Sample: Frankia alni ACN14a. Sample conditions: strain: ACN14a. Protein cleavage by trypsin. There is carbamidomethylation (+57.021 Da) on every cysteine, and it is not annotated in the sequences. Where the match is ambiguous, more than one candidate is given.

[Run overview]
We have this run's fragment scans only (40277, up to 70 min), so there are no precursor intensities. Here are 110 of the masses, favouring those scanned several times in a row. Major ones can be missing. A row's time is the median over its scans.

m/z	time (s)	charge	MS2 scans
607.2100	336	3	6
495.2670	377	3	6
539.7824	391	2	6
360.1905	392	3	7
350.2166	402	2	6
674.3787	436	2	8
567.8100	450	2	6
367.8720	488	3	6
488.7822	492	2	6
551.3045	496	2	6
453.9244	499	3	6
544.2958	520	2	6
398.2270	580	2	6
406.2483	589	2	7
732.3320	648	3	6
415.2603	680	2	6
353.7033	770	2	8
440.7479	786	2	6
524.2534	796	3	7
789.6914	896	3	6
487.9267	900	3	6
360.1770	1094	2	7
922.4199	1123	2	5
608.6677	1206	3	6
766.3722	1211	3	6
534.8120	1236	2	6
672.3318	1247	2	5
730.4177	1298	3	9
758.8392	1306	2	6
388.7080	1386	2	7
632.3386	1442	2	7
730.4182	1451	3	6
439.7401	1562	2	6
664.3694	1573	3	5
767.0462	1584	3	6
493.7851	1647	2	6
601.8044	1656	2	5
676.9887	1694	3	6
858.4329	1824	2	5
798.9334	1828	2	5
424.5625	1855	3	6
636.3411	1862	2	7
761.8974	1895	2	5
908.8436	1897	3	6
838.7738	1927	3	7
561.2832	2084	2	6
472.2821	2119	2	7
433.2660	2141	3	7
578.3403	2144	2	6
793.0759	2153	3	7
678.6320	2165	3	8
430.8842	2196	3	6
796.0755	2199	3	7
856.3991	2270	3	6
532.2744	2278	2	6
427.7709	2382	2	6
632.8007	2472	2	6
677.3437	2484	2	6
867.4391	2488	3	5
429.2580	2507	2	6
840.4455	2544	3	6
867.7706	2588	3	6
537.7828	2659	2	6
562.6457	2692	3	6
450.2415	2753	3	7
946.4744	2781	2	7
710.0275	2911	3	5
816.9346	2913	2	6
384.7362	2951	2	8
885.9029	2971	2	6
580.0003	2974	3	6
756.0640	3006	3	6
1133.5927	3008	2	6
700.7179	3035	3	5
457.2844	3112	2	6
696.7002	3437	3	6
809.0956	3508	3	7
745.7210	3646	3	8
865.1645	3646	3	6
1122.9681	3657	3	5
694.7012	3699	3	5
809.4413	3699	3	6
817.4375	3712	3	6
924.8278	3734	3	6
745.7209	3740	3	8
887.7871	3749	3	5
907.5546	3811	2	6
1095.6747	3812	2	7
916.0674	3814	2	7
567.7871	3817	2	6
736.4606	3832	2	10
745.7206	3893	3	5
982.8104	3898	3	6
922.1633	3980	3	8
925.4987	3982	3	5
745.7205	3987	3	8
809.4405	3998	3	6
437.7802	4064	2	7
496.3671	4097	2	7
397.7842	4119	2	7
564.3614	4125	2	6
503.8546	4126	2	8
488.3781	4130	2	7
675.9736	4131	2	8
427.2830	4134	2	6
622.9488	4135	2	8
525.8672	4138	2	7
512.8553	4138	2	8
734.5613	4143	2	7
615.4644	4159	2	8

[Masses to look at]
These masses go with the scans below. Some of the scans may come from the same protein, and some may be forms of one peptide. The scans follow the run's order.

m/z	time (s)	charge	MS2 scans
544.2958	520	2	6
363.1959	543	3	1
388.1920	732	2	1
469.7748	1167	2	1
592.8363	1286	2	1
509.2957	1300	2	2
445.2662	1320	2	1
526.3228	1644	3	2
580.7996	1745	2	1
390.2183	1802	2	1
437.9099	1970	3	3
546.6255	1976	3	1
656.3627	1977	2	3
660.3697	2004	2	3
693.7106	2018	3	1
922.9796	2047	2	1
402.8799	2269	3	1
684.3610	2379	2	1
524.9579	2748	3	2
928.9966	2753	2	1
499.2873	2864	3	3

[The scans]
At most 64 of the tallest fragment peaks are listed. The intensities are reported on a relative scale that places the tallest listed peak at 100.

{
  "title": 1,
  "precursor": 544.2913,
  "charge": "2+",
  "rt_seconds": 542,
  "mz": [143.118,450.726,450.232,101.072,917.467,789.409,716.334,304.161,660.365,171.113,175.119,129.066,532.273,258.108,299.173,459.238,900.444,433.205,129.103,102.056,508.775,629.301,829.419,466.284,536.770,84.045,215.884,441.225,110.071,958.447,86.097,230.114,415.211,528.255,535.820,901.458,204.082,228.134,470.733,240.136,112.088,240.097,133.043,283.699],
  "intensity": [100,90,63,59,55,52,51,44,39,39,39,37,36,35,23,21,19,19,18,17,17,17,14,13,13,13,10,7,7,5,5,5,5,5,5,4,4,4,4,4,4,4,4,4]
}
Explained peaks:
E-H2O immonium: 84.045
Q immonium: 101.072
E immonium: 102.056
R-NH3 immonium: 112.088
a2: 143.118
b2: 171.113
y1: 175.119
int(VQ): 228.134
b3: 299.173
y2: 304.161
y3: 433.205
y7-H2O^2: 450.232
y7-NH3^2: 450.726
y7^2: 459.238
y8^2: 508.775
y4: 532.273
y5: 660.365
y6: 789.409
y7-NH3: 900.444
y7: 917.467
Peptide call: AVQEKVEER, probability 0.99
Further peaks fit a co-eluting peptide: GAELSTSHER (2+), giving b2 129.066, b3 258.108, y4 528.255, y5 629.301, y6 716.334, y7 829.419

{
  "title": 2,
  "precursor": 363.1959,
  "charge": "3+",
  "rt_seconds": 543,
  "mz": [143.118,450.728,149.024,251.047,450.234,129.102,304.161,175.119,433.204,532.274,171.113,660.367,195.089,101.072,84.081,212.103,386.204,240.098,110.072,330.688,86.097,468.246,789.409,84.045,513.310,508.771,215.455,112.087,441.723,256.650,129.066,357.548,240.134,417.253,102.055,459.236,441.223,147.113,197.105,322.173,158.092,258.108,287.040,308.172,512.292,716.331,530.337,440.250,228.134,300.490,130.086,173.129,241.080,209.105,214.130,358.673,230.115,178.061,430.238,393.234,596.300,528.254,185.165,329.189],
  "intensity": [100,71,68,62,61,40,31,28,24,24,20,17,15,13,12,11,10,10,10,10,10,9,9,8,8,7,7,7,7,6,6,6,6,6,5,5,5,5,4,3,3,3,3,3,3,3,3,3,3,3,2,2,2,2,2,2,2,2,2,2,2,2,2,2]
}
The same neutral mass as scan 1, in a different charge state and at about the same time. The peaks in common include that scan's y1, y2, y3, y4, y5, y6, y7^2 and y8^2.
Explained peaks:
E-H2O immonium: 84.045
K-NH3 immonium: 84.081
Q immonium: 101.072
E immonium: 102.055
R-NH3 immonium: 112.087
a2: 143.118
y1-NH3: 158.092
b2: 171.113
y1: 175.119
int(VQ): 228.134
int(QE-CO): 230.115
int(QE-H2O): 240.098
int(QE): 258.108
y2: 304.161
y5-NH3^2: 322.173
y5^2: 330.688
y6-H2O^2: 386.204
y3: 433.204
y7-H2O^2: 450.234
y7-NH3^2: 450.728
y7^2: 459.236
y8^2: 508.771
y4: 532.274
y5: 660.367
y6: 789.409
Peptide call: AVQEKVEER, probability 0.99

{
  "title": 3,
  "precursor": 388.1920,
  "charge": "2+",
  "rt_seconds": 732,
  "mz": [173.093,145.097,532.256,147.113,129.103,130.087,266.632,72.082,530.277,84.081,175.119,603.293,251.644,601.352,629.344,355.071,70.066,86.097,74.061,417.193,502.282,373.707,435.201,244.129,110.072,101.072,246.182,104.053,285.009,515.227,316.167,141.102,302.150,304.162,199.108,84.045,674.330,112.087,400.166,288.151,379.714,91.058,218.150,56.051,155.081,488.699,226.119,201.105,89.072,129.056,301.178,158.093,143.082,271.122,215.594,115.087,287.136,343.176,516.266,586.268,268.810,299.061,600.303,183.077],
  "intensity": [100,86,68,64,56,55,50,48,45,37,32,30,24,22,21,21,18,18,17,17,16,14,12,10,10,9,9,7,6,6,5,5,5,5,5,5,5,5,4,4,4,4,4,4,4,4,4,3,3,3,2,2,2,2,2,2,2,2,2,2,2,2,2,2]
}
Explained peaks:
P immonium: 70.066
a1: 74.061
E-H2O immonium: 84.045
M immonium: 104.053
R-NH3 immonium: 112.087
int(AA-CO): 115.087
int(AA): 143.082
a2: 145.097
b2-H2O: 155.081
y1-NH3: 158.093
b2: 173.093
y1: 175.119
b3-H2O: 226.119
b3: 244.129
y4^2: 266.632
y2-NH3: 287.136
y5^2: 302.150
y2: 304.162
y3-H2O: 417.193
y3: 435.201
y4-NH3: 515.227
y4: 532.256
y5-NH3: 586.268
y5: 603.293
y6: 674.330
Peptide call: TAAPMER, probability 0.99

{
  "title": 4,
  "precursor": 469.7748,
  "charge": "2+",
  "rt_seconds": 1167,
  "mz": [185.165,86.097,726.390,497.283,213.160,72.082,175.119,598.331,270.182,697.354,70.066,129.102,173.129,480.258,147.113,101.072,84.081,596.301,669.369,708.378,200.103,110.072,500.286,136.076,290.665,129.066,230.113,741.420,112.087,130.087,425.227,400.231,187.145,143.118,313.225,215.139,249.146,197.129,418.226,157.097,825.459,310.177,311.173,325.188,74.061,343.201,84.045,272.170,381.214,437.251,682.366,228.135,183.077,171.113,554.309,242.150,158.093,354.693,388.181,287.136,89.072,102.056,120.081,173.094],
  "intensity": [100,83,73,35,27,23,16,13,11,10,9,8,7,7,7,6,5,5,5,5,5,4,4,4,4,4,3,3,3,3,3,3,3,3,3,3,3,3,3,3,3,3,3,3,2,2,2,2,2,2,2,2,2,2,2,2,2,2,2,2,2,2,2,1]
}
Explained peaks:
P immonium: 70.066
V immonium: 72.082
T immonium: 74.061
Q-NH3 immonium: 84.045
L/I immonium: 86.097
Q immonium: 101.072
R-NH3 immonium: 112.087
int(GA): 129.066
int(VG-CO): 129.102
int(VG): 157.097
y1-NH3: 158.093
int(AT): 173.094
y1: 175.119
a2: 185.165
b2: 213.160
int(VGA): 228.135
int(GAT): 230.113
y4^2: 249.146
b3: 270.182
y5-H2O^2: 290.665
y7-H2O^2: 354.693
y3: 400.231
y4-NH3: 480.258
y4: 497.283
y5: 598.331
y6: 669.369
y7-H2O: 708.378
y7: 726.390
y8: 825.459
Peptide call: LVGATPPQR, probability 0.99

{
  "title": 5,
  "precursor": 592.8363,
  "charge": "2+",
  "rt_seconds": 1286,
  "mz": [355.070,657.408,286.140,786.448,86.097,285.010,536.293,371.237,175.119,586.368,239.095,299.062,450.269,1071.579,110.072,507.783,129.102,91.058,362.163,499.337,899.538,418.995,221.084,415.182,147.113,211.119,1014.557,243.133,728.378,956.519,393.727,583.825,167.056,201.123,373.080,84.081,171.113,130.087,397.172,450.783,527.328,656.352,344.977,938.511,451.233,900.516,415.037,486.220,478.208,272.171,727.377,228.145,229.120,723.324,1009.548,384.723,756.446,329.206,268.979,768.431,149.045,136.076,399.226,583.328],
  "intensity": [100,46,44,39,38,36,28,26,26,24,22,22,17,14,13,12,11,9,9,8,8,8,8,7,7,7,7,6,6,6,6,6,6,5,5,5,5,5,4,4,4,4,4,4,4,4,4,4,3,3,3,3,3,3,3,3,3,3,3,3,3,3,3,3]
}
Explained peaks:
K-NH3 immonium: 84.081
L/I immonium: 86.097
b2: 171.113
y1: 175.119
int(DL-CO): 201.123
int(DL): 229.120
int(LE): 243.133
b3: 286.140
y6^2: 329.206
y3: 371.237
y7-H2O^2: 384.723
y7^2: 393.727
b4: 399.226
int(GDLE): 415.182
y8^2: 450.269
y4: 499.337
y9^2: 507.783
y10^2: 536.293
prec-H2O^2: 583.825
y5: 586.368
y6: 657.408
y7-H2O: 768.431
y7: 786.448
y8: 899.538
y9: 1014.557
y10: 1071.579
Peptide call: IGDLEASKPVR, probability 0.99

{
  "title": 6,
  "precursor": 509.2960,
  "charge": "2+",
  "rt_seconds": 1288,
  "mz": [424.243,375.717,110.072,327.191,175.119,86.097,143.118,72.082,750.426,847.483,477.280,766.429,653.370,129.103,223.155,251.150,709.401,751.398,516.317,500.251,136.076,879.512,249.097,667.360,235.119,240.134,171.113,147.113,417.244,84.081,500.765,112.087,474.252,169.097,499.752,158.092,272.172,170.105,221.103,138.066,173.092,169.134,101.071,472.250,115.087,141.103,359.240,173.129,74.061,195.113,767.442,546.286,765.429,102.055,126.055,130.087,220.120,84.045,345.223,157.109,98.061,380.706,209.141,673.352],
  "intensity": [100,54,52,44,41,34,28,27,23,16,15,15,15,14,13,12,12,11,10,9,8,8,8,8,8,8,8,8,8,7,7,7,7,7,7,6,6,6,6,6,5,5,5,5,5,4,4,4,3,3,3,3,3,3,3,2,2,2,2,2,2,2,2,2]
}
Explained peaks: none made
Peptide call: no confident match

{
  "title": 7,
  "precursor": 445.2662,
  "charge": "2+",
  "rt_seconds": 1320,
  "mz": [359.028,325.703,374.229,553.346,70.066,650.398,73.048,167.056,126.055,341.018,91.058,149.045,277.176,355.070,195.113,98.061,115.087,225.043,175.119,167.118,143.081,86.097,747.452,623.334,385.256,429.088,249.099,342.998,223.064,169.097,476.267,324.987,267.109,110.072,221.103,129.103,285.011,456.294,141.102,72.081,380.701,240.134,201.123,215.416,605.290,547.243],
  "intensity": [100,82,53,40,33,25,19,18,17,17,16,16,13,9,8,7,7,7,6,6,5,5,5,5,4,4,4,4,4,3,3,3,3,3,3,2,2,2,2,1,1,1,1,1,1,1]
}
Explained peaks:
P immonium: 70.066
L/I immonium: 86.097
a2: 115.087
int(AP-CO): 141.102
b2: 143.081
int(PP-CO): 167.118
int(AP): 169.097
y1: 175.119
int(PP): 195.113
b3: 240.134
y5^2: 277.176
y6^2: 325.703
y7^2: 374.229
y3: 385.256
y4: 456.294
y5: 553.346
y6: 650.398
y7: 747.452
Peptide call: AAPPPAPIR, probability 0.99

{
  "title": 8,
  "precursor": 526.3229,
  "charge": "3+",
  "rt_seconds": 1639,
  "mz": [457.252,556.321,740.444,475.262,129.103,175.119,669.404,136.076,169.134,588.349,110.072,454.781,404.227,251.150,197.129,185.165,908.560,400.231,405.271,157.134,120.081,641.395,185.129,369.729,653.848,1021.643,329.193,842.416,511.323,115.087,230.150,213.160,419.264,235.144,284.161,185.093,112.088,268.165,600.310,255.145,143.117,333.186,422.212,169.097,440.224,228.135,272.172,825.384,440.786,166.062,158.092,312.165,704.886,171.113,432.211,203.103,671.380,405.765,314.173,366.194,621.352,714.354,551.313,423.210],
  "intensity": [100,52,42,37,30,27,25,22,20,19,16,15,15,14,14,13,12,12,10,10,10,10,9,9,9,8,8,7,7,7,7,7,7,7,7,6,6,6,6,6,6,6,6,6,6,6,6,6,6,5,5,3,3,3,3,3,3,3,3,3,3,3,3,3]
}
Explained peaks:
R-NH3 immonium: 112.088
int(AL-CO): 157.134
y1-NH3: 158.092
int(PV-CO): 169.134
b3-NH3^2: 171.113
y1: 175.119
int(SP): 185.093
int(AL): 185.129
int(LV-CO): 185.165
int(PV): 197.129
int(LV): 213.160
int(VGA): 228.135
b2: 230.150
y2-NH3: 255.145
int(PVA): 268.165
y2: 272.172
int(PVS): 284.161
y3-NH3: 312.165
y3: 329.193
b7^2: 369.729
y4: 400.231
b8^2: 419.264
y5-NH3: 440.224
b9^2: 454.781
y5: 457.252
b10^2: 511.323
y6: 556.321
b6: 641.395
y7: 669.404
y8: 740.444
b9: 908.560
b10: 1021.643
Peptide call: TKKPVSPVALVGAGPR, probability 0.98
Further peaks fit a co-eluting peptide: IHTTFNQM(+15.99)IAATGR (3+), giving b2 251.150, y3 333.186, y4 404.227, y5 475.262, y6 588.349, b6 714.354, b7 842.416

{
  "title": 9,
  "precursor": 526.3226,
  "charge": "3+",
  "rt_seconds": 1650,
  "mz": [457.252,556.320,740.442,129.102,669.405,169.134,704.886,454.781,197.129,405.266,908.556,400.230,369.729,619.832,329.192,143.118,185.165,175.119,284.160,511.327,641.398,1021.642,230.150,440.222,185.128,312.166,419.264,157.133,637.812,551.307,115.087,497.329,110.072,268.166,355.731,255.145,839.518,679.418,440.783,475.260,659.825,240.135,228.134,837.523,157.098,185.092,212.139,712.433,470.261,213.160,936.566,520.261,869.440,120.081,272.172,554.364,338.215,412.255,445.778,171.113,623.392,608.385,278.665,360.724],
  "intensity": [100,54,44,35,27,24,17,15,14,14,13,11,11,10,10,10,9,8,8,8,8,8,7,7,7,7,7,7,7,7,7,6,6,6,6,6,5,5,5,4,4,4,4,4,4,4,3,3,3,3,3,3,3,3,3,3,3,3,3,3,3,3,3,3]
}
The same precursor as scan 8 and at about the same time. Shared peaks include scan 8's y1, y2, y3, y4, y5, y6, y7 and y8.
Explained peaks:
int(VG-CO): 129.102
int(VG): 157.098
int(AL-CO): 157.133
int(PV-CO): 169.134
b3-NH3^2: 171.113
y1: 175.119
int(SP): 185.092
int(AL): 185.128
int(LV-CO): 185.165
int(PV): 197.129
b2-H2O: 212.139
int(LV): 213.160
int(VGA): 228.134
b2: 230.150
y2-NH3: 255.145
int(PVA): 268.166
y2: 272.172
y6^2: 278.665
int(PVS): 284.160
y3-NH3: 312.166
y3: 329.192
b7-H2O^2: 360.724
b7^2: 369.729
y4: 400.230
int(KPVS): 412.255
b8^2: 419.264
y5-NH3: 440.222
b9-H2O^2: 445.778
b9^2: 454.781
y5: 457.252
b10^2: 511.327
b5: 554.364
y6: 556.320
b6-H2O: 623.392
b6: 641.398
y7: 669.405
y8: 740.442
b8: 837.523
y9: 839.518
b9: 908.556
y10: 936.566
b10: 1021.642
Peptide call: TKKPVSPVALVGAGPR, probability 0.98

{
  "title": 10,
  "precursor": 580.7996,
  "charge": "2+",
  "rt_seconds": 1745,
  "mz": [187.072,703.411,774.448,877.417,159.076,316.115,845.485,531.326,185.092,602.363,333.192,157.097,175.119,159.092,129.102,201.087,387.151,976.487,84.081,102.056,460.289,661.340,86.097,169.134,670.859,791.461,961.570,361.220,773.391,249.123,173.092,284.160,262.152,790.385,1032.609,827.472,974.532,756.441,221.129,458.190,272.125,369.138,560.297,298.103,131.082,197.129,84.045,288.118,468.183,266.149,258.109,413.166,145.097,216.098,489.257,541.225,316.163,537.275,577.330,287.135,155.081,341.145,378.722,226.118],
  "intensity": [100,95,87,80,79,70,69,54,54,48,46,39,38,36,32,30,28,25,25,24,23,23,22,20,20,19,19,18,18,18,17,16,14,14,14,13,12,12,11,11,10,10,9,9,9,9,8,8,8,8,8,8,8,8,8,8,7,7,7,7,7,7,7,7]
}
Explained peaks:
E-H2O immonium: 84.045
E immonium: 102.056
int(AT-CO): 145.097
int(AT-H2O): 155.081
a2: 159.076
int(AT): 173.092
y1: 175.119
b2: 187.072
int(AE): 201.087
y2: 262.152
int(AEA): 272.125
a3: 288.118
b3-H2O: 298.103
b3: 316.115
y3: 361.220
b4-H2O: 369.138
y8-H2O^2: 378.722
b4: 387.151
b5: 458.190
y4: 460.289
y5: 531.326
b6-H2O: 541.225
y6: 602.363
y7: 703.411
y8-H2O: 756.441
y8: 774.448
y9-H2O: 827.472
y9: 845.485
y10: 974.532
Peptide call: DAEAATAAVVSR, probability 0.99
Further peaks fit a co-eluting peptide: SPVSETAWQR (2+), giving b2 185.092, b3 284.160, y3 489.257, y4 560.297, y5 661.340, y6 790.385, y7 877.417, y8 976.487

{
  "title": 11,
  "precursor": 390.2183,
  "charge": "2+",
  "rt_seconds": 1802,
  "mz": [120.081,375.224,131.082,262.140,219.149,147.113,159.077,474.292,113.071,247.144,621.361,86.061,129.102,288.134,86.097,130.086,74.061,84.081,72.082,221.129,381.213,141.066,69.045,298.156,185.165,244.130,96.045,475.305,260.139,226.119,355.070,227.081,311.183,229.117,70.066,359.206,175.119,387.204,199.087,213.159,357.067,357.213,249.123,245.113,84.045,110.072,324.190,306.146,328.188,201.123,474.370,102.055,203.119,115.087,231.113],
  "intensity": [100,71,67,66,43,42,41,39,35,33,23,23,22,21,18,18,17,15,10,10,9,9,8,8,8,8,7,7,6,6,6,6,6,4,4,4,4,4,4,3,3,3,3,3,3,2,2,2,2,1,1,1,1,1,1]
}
Explained peaks:
V immonium: 72.082
T immonium: 74.061
K-NH3 immonium: 84.081
L/I immonium: 86.097
F immonium: 120.081
y1-H2O: 129.102
y1-NH3: 130.086
a2: 131.082
b2-H2O: 141.066
y1: 147.113
b2: 159.077
int(VI-CO): 185.165
int(ID-CO): 201.123
int(VI): 213.159
int(FV-CO): 219.149
int(TF-CO): 221.129
int(ID): 229.117
int(TF-H2O): 231.113
y2-H2O: 244.130
y2-NH3: 245.113
int(FV): 247.144
int(TF): 249.123
y2: 262.140
b3-H2O: 288.134
b3: 306.146
y5^2: 311.183
int(VID): 328.188
y3-H2O: 357.213
y3: 375.224
prec-H2O^2: 381.213
b4-H2O: 387.204
y4: 474.292
y5: 621.361
Peptide call: GTFVIDK, probability 0.99

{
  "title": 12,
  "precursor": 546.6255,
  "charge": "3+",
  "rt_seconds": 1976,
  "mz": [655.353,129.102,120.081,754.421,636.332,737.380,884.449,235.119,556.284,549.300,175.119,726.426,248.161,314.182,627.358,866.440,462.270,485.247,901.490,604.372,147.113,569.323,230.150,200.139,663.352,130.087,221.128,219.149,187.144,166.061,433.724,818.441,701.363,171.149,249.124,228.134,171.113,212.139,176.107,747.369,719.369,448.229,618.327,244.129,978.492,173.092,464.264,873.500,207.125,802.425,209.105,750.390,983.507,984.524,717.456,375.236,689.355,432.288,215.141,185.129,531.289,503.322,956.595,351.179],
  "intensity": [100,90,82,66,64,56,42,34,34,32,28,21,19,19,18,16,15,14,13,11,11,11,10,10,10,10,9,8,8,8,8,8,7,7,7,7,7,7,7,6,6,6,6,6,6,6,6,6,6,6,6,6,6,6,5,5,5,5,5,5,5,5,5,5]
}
Explained peaks:
F immonium: 120.081
int(AV): 171.113
y1: 175.119
int(FT-CO): 221.128
int(FT): 249.124
y3: 375.236
y8-H2O^2: 433.724
y4: 462.270
b5: 485.247
y5-H2O: 531.289
y5: 549.300
b6: 556.284
y6-H2O: 618.327
a7: 627.358
y6: 636.332
b7: 655.353
y7-H2O: 719.369
a8: 726.426
y7: 737.380
b8: 754.421
y8-H2O: 866.440
a9: 873.500
y8: 884.449
b9: 901.490
b10-H2O: 984.524
Peptide call: GGRVDAVVFTSSSTVR, probability 0.99

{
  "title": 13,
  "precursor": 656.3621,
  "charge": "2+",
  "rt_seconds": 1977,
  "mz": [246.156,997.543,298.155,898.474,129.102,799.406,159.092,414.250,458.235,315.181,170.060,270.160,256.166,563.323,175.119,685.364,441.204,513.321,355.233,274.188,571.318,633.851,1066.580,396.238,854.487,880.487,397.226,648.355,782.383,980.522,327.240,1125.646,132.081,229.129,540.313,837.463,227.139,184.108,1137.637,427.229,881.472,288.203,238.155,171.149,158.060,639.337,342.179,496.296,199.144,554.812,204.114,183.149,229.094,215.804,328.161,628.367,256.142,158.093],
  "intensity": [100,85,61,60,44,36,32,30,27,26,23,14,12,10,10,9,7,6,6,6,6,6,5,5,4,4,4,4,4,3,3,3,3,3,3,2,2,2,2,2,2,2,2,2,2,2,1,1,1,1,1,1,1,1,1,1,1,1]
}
Explained peaks:
y1-NH3: 158.093
W immonium: 159.092
int(VV-CO): 171.149
y1: 175.119
int(VV): 199.144
int(NN): 229.094
y2-NH3: 229.129
y2: 246.156
b2-NH3: 298.155
b2: 315.181
int(KVV): 327.240
int(VNN): 328.161
int(NNI): 342.179
b3-H2O: 396.238
b3-NH3: 397.226
b3: 414.250
int(VVNN): 427.229
y4-NH3: 441.204
y4: 458.235
b4-NH3: 496.296
b4: 513.321
y10-NH3^2: 554.812
y10^2: 563.323
y5: 571.318
y6: 685.364
y7-NH3: 782.383
y7: 799.406
b7-NH3: 837.463
b7: 854.487
y8: 898.474
y9-NH3: 980.522
y9: 997.543
y10: 1125.646
Peptide call: WKVVNNIPDAR, probability 0.99

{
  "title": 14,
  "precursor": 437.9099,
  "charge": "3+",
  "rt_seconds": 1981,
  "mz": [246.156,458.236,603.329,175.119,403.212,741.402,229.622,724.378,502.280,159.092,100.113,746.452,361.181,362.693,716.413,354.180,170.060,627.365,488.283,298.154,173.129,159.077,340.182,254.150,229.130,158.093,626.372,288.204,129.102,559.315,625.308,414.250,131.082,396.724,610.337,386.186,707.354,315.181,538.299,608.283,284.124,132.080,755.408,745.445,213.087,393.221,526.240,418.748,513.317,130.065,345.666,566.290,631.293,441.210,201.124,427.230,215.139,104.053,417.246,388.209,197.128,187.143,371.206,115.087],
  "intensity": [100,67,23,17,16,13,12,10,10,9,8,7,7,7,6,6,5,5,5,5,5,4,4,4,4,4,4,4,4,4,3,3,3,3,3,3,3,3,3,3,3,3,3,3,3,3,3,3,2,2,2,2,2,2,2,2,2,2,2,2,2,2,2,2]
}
Same neutral mass as scan 13, at another charge and at about the same time. Recurring here: scan 13's b2, b3, b4, y1, y2 and y4.
Explained peaks:
b2^2: 158.093
W immonium: 159.092
y1: 175.119
int(PD): 213.087
y2-NH3: 229.130
y4^2: 229.622
y2: 246.156
int(PDA): 284.124
b2-NH3: 298.154
b2: 315.181
y3: 361.181
b6-NH3^2: 362.693
b6^2: 371.206
b3: 414.250
b7-H2O^2: 418.748
int(VVNN): 427.230
y4-NH3: 441.210
y4: 458.236
b4: 513.317
b5-NH3: 610.337
b5: 627.365
b6-NH3: 724.378
b6: 741.402
Peptide call: WKVVNNIPDAR, probability 0.99

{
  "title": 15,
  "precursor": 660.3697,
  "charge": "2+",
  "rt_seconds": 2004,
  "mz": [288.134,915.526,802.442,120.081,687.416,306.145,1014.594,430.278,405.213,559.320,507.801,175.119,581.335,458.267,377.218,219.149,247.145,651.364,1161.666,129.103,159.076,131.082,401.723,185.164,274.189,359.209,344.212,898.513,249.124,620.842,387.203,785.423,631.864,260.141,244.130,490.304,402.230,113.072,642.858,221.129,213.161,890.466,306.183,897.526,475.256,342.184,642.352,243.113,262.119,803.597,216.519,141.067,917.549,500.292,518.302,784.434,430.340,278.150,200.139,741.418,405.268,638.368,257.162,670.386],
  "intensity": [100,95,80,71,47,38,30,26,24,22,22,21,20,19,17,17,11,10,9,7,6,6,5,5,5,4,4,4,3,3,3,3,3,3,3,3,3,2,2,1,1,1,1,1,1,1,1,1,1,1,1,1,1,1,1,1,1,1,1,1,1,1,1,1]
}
Compared with scan 11, this peptide measures about 540.30 Da heavier. The peaks in common include scan 11's b2 and b3. Shifted by that mass: scan 11's y1 to 687.416 (y6 here), y2 to 802.442 (y7 here), y3 to 915.526 (y8 here), y4 to 1014.594 (y9 here), y5 to 1161.666 (y10 here).
Explained peaks:
F immonium: 120.081
a2: 131.082
b2-H2O: 141.067
b2: 159.076
y1: 175.119
int(VI-CO): 185.164
int(VI): 213.161
int(FV-CO): 219.149
int(TF-CO): 221.129
int(DK): 244.130
int(FV): 247.145
int(TF): 249.124
y2-NH3: 257.162
y2: 274.189
a3: 278.150
b3-H2O: 288.134
b3: 306.145
y6^2: 344.212
a4: 377.218
b4-H2O: 387.203
y7^2: 401.723
b4: 405.213
y4: 430.278
y8^2: 458.267
int(FVID): 475.256
a5: 490.304
b5-H2O: 500.292
y9^2: 507.801
b5: 518.302
y5: 559.320
y10^2: 581.335
y11^2: 631.864
prec-H2O^2: 651.364
y6-NH3: 670.386
y6: 687.416
y7-H2O: 784.434
y7-NH3: 785.423
y7: 802.442
b8: 890.466
y8: 915.526
y9: 1014.594
y10: 1161.666
Peptide call: GTFVIDKEGVVR, probability 0.99

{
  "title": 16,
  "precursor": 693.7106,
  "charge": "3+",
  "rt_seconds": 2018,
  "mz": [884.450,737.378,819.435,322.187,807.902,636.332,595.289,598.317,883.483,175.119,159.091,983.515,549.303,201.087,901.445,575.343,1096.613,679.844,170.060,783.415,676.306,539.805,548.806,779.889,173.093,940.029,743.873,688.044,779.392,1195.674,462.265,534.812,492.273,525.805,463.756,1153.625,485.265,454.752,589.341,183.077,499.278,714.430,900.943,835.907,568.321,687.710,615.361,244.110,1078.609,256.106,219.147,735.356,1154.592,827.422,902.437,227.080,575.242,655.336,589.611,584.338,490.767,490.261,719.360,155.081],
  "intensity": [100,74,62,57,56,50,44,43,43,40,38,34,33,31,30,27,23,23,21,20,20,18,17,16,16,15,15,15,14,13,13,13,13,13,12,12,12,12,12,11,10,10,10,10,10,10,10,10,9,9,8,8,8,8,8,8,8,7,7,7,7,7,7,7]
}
Relative to scan 12, this peptide measures about 441.26 Da heavier. Shared peaks include that scan's y1, y4, y5, y6, y7 and y8. Moved by the same mass: scan 12's b7 to 1096.613 (b11 here), b8 to 1195.674 (b12 here).
Explained peaks:
a2: 173.093
y1: 175.119
b2-H2O: 183.077
b2: 201.087
b9-H2O^2: 454.752
y4: 462.265
b9^2: 463.756
b10-NH3^2: 490.767
b11-H2O^2: 539.805
b11^2: 548.806
y5: 549.303
b12-H2O^2: 589.341
y6: 636.332
prec-H2O^3: 687.710
prec-NH3^3: 688.044
y7-H2O: 719.360
y7: 737.378
y16^2: 819.435
y17^2: 883.483
y8: 884.450
y18^2: 940.029
y9: 983.515
b11-H2O: 1078.609
b11: 1096.613
y11: 1153.625
b12: 1195.674
Peptide call: EALKGGRVDAVVFTSSSTVR, probability 0.99

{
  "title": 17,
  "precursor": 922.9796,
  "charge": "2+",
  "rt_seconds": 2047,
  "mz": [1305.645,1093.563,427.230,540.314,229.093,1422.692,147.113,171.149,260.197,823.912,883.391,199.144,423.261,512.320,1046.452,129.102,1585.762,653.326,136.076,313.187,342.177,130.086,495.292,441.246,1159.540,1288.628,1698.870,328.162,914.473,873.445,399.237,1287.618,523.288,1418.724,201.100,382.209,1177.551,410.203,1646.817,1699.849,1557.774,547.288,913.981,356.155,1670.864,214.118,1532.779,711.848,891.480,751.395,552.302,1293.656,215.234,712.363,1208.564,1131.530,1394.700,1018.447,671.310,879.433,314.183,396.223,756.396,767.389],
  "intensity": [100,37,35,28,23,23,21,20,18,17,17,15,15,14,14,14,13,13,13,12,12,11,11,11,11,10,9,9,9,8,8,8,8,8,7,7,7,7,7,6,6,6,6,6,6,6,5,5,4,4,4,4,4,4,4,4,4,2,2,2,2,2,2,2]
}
Explained peaks:
y1-H2O: 129.102
y1-NH3: 130.086
Y immonium: 136.076
y1: 147.113
a2: 171.149
b2: 199.144
int(NN-CO): 201.100
int(VN): 214.118
int(NN): 229.093
y2: 260.197
b3: 313.187
int(VNN): 328.162
int(NNI): 342.177
a4: 399.237
b4-NH3: 410.203
y3: 423.261
b4: 427.230
int(VNNI): 441.246
a5: 512.320
b5-NH3: 523.288
b5: 540.314
y9^2: 547.288
y4: 552.302
y11^2: 653.326
b13^2: 711.848
y6: 751.395
y14^2: 823.912
y15^2: 873.445
prec-H2O^2: 913.981
prec-NH3^2: 914.473
y9: 1093.563
y11-NH3: 1288.628
b12: 1293.656
y11: 1305.645
a13: 1394.700
y12: 1418.724
b13: 1422.692
y13: 1532.779
a14: 1557.774
b14: 1585.762
y14: 1646.817
Peptide call: VVNNIPDARDQAEYLK, probability 0.99

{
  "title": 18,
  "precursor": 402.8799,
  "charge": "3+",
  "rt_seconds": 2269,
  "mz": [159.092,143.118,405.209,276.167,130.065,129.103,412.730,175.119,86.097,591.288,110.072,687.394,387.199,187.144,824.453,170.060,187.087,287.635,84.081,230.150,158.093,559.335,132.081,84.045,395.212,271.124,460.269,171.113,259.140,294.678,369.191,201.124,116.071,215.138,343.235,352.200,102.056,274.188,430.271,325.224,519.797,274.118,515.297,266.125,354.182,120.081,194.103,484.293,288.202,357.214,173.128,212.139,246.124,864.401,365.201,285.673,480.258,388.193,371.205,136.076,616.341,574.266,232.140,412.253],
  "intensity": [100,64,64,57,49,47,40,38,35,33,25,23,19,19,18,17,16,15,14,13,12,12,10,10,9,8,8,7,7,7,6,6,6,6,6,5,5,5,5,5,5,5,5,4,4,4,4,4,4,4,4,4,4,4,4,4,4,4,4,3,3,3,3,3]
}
Explained peaks:
E-H2O immonium: 84.045
K-NH3 immonium: 84.081
L/I immonium: 86.097
E immonium: 102.056
y1-NH3: 158.093
W immonium: 159.092
int(LS-CO): 173.128
y1: 175.119
y3-H2O^2: 194.103
int(LS): 201.124
b2-H2O: 212.139
b2: 230.150
int(SW-CO): 246.124
y2-NH3: 259.140
int(SW): 274.118
y2: 276.167
y4-NH3^2: 287.635
b3-H2O: 325.224
b3: 343.235
y3-H2O: 387.199
y3: 405.209
b4-H2O: 412.253
b4: 430.271
int(KLSW): 515.297
y4-NH3: 574.266
y4: 591.288
b5: 616.341
y6: 864.401
Peptide call: TKLSWWETR, probability 0.99
Further peaks fit a co-eluting peptide: GITIHQVWVR (3+), giving b2 171.113, y2 274.188, y3 460.269, y4 559.335, y5 687.394, y6 824.453

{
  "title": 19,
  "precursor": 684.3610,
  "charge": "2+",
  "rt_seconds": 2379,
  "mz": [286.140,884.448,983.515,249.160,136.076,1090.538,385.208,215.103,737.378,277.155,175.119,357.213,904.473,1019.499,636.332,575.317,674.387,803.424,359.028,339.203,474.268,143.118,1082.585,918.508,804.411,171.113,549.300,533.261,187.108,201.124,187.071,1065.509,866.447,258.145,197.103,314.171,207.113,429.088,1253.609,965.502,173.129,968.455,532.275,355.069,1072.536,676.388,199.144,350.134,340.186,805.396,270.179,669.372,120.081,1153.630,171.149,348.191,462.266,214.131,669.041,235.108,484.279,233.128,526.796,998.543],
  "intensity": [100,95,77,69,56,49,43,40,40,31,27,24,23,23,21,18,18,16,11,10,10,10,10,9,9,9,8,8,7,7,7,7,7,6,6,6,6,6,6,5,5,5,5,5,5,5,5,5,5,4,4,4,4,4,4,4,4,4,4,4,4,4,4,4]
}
Compared with scan 12, the neutral mass is about 270.15 Da lighter. Recurring here: that scan's y1, y4, y5, y6, y7 and y8. Moved by the same mass: that scan's b5 to 215.103 (b2 here), b6 to 286.140 (b3 here), b7 to 385.208 (b4 here), b8 to 484.279 (b5 here).
Explained peaks:
F immonium: 120.081
int(AV-CO): 143.118
int(AV): 171.113
int(VV-CO): 171.149
int(TV-CO): 173.129
y1: 175.119
int(DA): 187.071
a2: 187.108
int(VV): 199.144
int(TV): 201.124
b2: 215.103
a3: 258.145
int(AVV): 270.179
b3: 286.140
a4: 357.213
b4: 385.208
y4: 462.266
b5: 484.279
y5-NH3: 532.275
y5: 549.300
y6: 636.332
y7: 737.378
y8: 884.448
y9-H2O: 965.502
y9: 983.515
y10: 1082.585
y11: 1153.630
Peptide call: VDAVVFTSSSTVR, probability 0.99
Further peaks fit a co-eluting peptide: LYADTEVTGLER (2+), giving b2 277.155, b3 348.191, y4 474.268, y5 575.317, y6 674.387, y7 803.424, y8 904.473, y9 1019.499, y10 1090.538, y11 1253.609

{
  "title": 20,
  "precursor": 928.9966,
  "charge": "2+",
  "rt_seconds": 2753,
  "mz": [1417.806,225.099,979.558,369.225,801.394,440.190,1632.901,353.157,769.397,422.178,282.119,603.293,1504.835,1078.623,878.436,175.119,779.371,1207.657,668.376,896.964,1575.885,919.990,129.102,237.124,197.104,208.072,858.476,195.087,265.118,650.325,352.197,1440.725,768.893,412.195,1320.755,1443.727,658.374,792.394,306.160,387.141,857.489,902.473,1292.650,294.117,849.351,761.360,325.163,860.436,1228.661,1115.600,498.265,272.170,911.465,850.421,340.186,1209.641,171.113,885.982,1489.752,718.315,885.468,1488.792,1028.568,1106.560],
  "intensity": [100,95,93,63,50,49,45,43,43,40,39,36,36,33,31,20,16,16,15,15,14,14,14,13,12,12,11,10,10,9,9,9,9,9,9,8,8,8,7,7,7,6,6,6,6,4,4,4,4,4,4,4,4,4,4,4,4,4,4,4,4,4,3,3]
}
Explained peaks:
int(AV): 171.113
y1: 175.119
int(HG): 195.087
a2: 197.104
b2: 225.099
y2: 272.170
b3: 282.119
a4: 325.163
int(PLE): 340.186
y3-NH3: 352.197
b4: 353.157
y3: 369.225
a5: 412.195
b5-H2O: 422.178
b5: 440.190
y4: 498.265
b7: 650.325
y6: 668.376
b8-H2O: 761.360
b8: 779.371
b9-H2O: 860.436
b9: 878.436
prec-H2O^2: 919.990
y9: 979.558
y10: 1078.623
y11: 1207.657
y12: 1320.755
y13: 1417.806
y14: 1504.835
y15: 1575.885
y16: 1632.901
Peptide call: SHGASPLEVPTIAVEPPR, probability 0.99

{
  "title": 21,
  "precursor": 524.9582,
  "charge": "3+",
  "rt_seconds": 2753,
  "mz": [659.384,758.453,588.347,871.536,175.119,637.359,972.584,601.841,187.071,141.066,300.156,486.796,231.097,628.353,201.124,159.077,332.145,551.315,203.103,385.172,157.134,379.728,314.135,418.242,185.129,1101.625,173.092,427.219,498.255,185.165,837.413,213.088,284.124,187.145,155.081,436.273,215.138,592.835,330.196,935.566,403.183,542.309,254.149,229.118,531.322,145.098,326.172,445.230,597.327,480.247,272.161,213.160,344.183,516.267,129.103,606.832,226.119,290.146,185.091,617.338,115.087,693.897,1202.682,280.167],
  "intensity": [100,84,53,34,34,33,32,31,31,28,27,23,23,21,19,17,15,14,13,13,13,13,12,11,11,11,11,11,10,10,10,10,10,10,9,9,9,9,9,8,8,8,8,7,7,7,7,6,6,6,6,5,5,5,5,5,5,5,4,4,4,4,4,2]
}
Explained peaks:
int(AT-CO): 145.098
int(AT-H2O): 155.081
int(IA-CO): 157.134
a2: 159.077
int(AT): 173.092
y1: 175.119
int(IA): 185.129
int(LV-CO): 185.165
b2: 187.071
int(TL-CO): 187.145
int(DI-CO): 201.124
int(TE-CO): 203.103
int(TE-H2O): 213.088
int(LV): 213.160
int(TL): 215.138
int(DI): 229.118
int(TE): 231.097
a3: 272.161
y2: 290.146
b3: 300.156
int(TET-H2O): 314.135
int(ETL-H2O): 326.172
y6^2: 330.196
int(TET): 332.145
int(ETL): 344.183
y7^2: 379.728
int(ATET): 403.183
y3: 418.242
y8^2: 436.273
int(TETL): 445.230
y9^2: 486.796
y4: 531.322
y10-H2O^2: 542.309
y10^2: 551.315
y5: 588.347
y11-H2O^2: 592.835
y11^2: 601.841
y12-H2O^2: 628.353
y12^2: 637.359
y6: 659.384
y13^2: 693.897
y7: 758.453
y8: 871.536
y9: 972.584
y10: 1101.625
y11: 1202.682
Peptide call: ADIATETLVAGLKDR, probability 0.99

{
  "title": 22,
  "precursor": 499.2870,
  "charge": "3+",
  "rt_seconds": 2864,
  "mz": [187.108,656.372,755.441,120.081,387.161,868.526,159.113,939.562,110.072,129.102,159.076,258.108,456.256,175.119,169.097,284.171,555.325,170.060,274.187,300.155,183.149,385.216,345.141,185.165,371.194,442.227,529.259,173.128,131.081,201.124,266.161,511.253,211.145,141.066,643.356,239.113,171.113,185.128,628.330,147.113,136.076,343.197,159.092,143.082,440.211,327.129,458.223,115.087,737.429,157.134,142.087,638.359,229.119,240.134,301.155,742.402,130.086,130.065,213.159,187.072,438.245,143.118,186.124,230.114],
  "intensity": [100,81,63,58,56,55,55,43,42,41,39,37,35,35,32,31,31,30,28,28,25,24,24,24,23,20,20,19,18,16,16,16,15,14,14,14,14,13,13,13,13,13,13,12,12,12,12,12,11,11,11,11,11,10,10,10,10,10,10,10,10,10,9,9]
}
Explained peaks:
H immonium: 110.072
int(AA-CO): 115.087
y1-H2O: 129.102
y1-NH3: 130.086
int(SA-CO): 131.081
int(SA-H2O): 141.066
int(AA): 143.082
int(VA-CO): 143.118
y1: 147.113
int(LA-CO): 157.134
int(SA): 159.076
a2: 159.113
b2-H2O: 169.097
int(VA): 171.113
int(VT-CO): 173.128
int(LA): 185.128
int(LV-CO): 185.165
int(AD): 187.072
b2: 187.108
int(VT): 201.124
int(LV): 213.159
int(DL): 229.119
int(SAA): 230.114
int(TH): 239.113
b3-H2O: 240.134
int(AAD): 258.108
y2-H2O: 266.161
y2: 284.171
int(ADL): 300.155
int(SAAD): 345.141
int(AADL): 371.194
y3: 385.216
y4-H2O: 438.245
y4: 456.256
y5: 555.325
b7: 628.330
y6-H2O: 638.359
y6: 656.372
y7-H2O: 737.429
y7: 755.441
y8: 868.526
y9: 939.562
Peptide call: VSAADLALVTVATHK, probability 0.99

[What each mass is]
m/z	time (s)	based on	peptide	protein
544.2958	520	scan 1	AVQEKVEER	hemD
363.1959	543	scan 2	AVQEKVEER	hemD
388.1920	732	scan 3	TAAPMER	hemD
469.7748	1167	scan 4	LVGATPPQR	Integral membrane protein (Q0RIA5)
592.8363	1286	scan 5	IGDLEASKPVR	hemD
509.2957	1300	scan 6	no label	-
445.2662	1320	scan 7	AAPPPAPIR	hemD
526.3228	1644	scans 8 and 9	TKKPVSPVALVGAGPR	hemD
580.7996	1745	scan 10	DAEAATAAVVSR	hemD
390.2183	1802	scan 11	GTFVIDK	bcp
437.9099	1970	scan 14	WKVVNNIPDAR	bcp
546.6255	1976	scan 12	GGRVDAVVFTSSSTVR	hemD
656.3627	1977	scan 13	WKVVNNIPDAR	bcp
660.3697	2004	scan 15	GTFVIDKEGVVR	bcp
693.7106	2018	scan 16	EALKGGRVDAVVFTSSSTVR	hemD
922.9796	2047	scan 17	VVNNIPDARDQAEYLK	bcp
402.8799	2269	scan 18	TKLSWWETR	hemD
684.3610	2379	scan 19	VDAVVFTSSSTVR	hemD
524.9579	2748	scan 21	ADIATETLVAGLKDR	hemD
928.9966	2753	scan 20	SHGASPLEVPTIAVEPPR	hemD
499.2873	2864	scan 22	VSAADLALVTVATHK	Integral membrane protein (Q0RIA5)

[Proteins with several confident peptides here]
- Scans 1, 2, 3, 5, 7, 8, 9, 10, 12, 16, 18, 19, 20 and 21: 12 peptides of Uroporphyrin-III C-methyltransferase (hemD, Q0RS15). These scans cover residues 6-21, 61-83, 317-325, 350-374, 397-405, 470-484 and 499-527 of its 606 residues.
- Scans 4 and 22: 2 peptides of Integral membrane protein (FRAAL4124, Q0RIA5). These scans cover residues 57-80 of its 181 residues.
- Scans 11, 13, 14, 15 and 17: 4 peptides of Alkyl hydroperoxide reductase E (bcp, Q0RFQ6). These scans cover residues 118-147 of its 152 residues.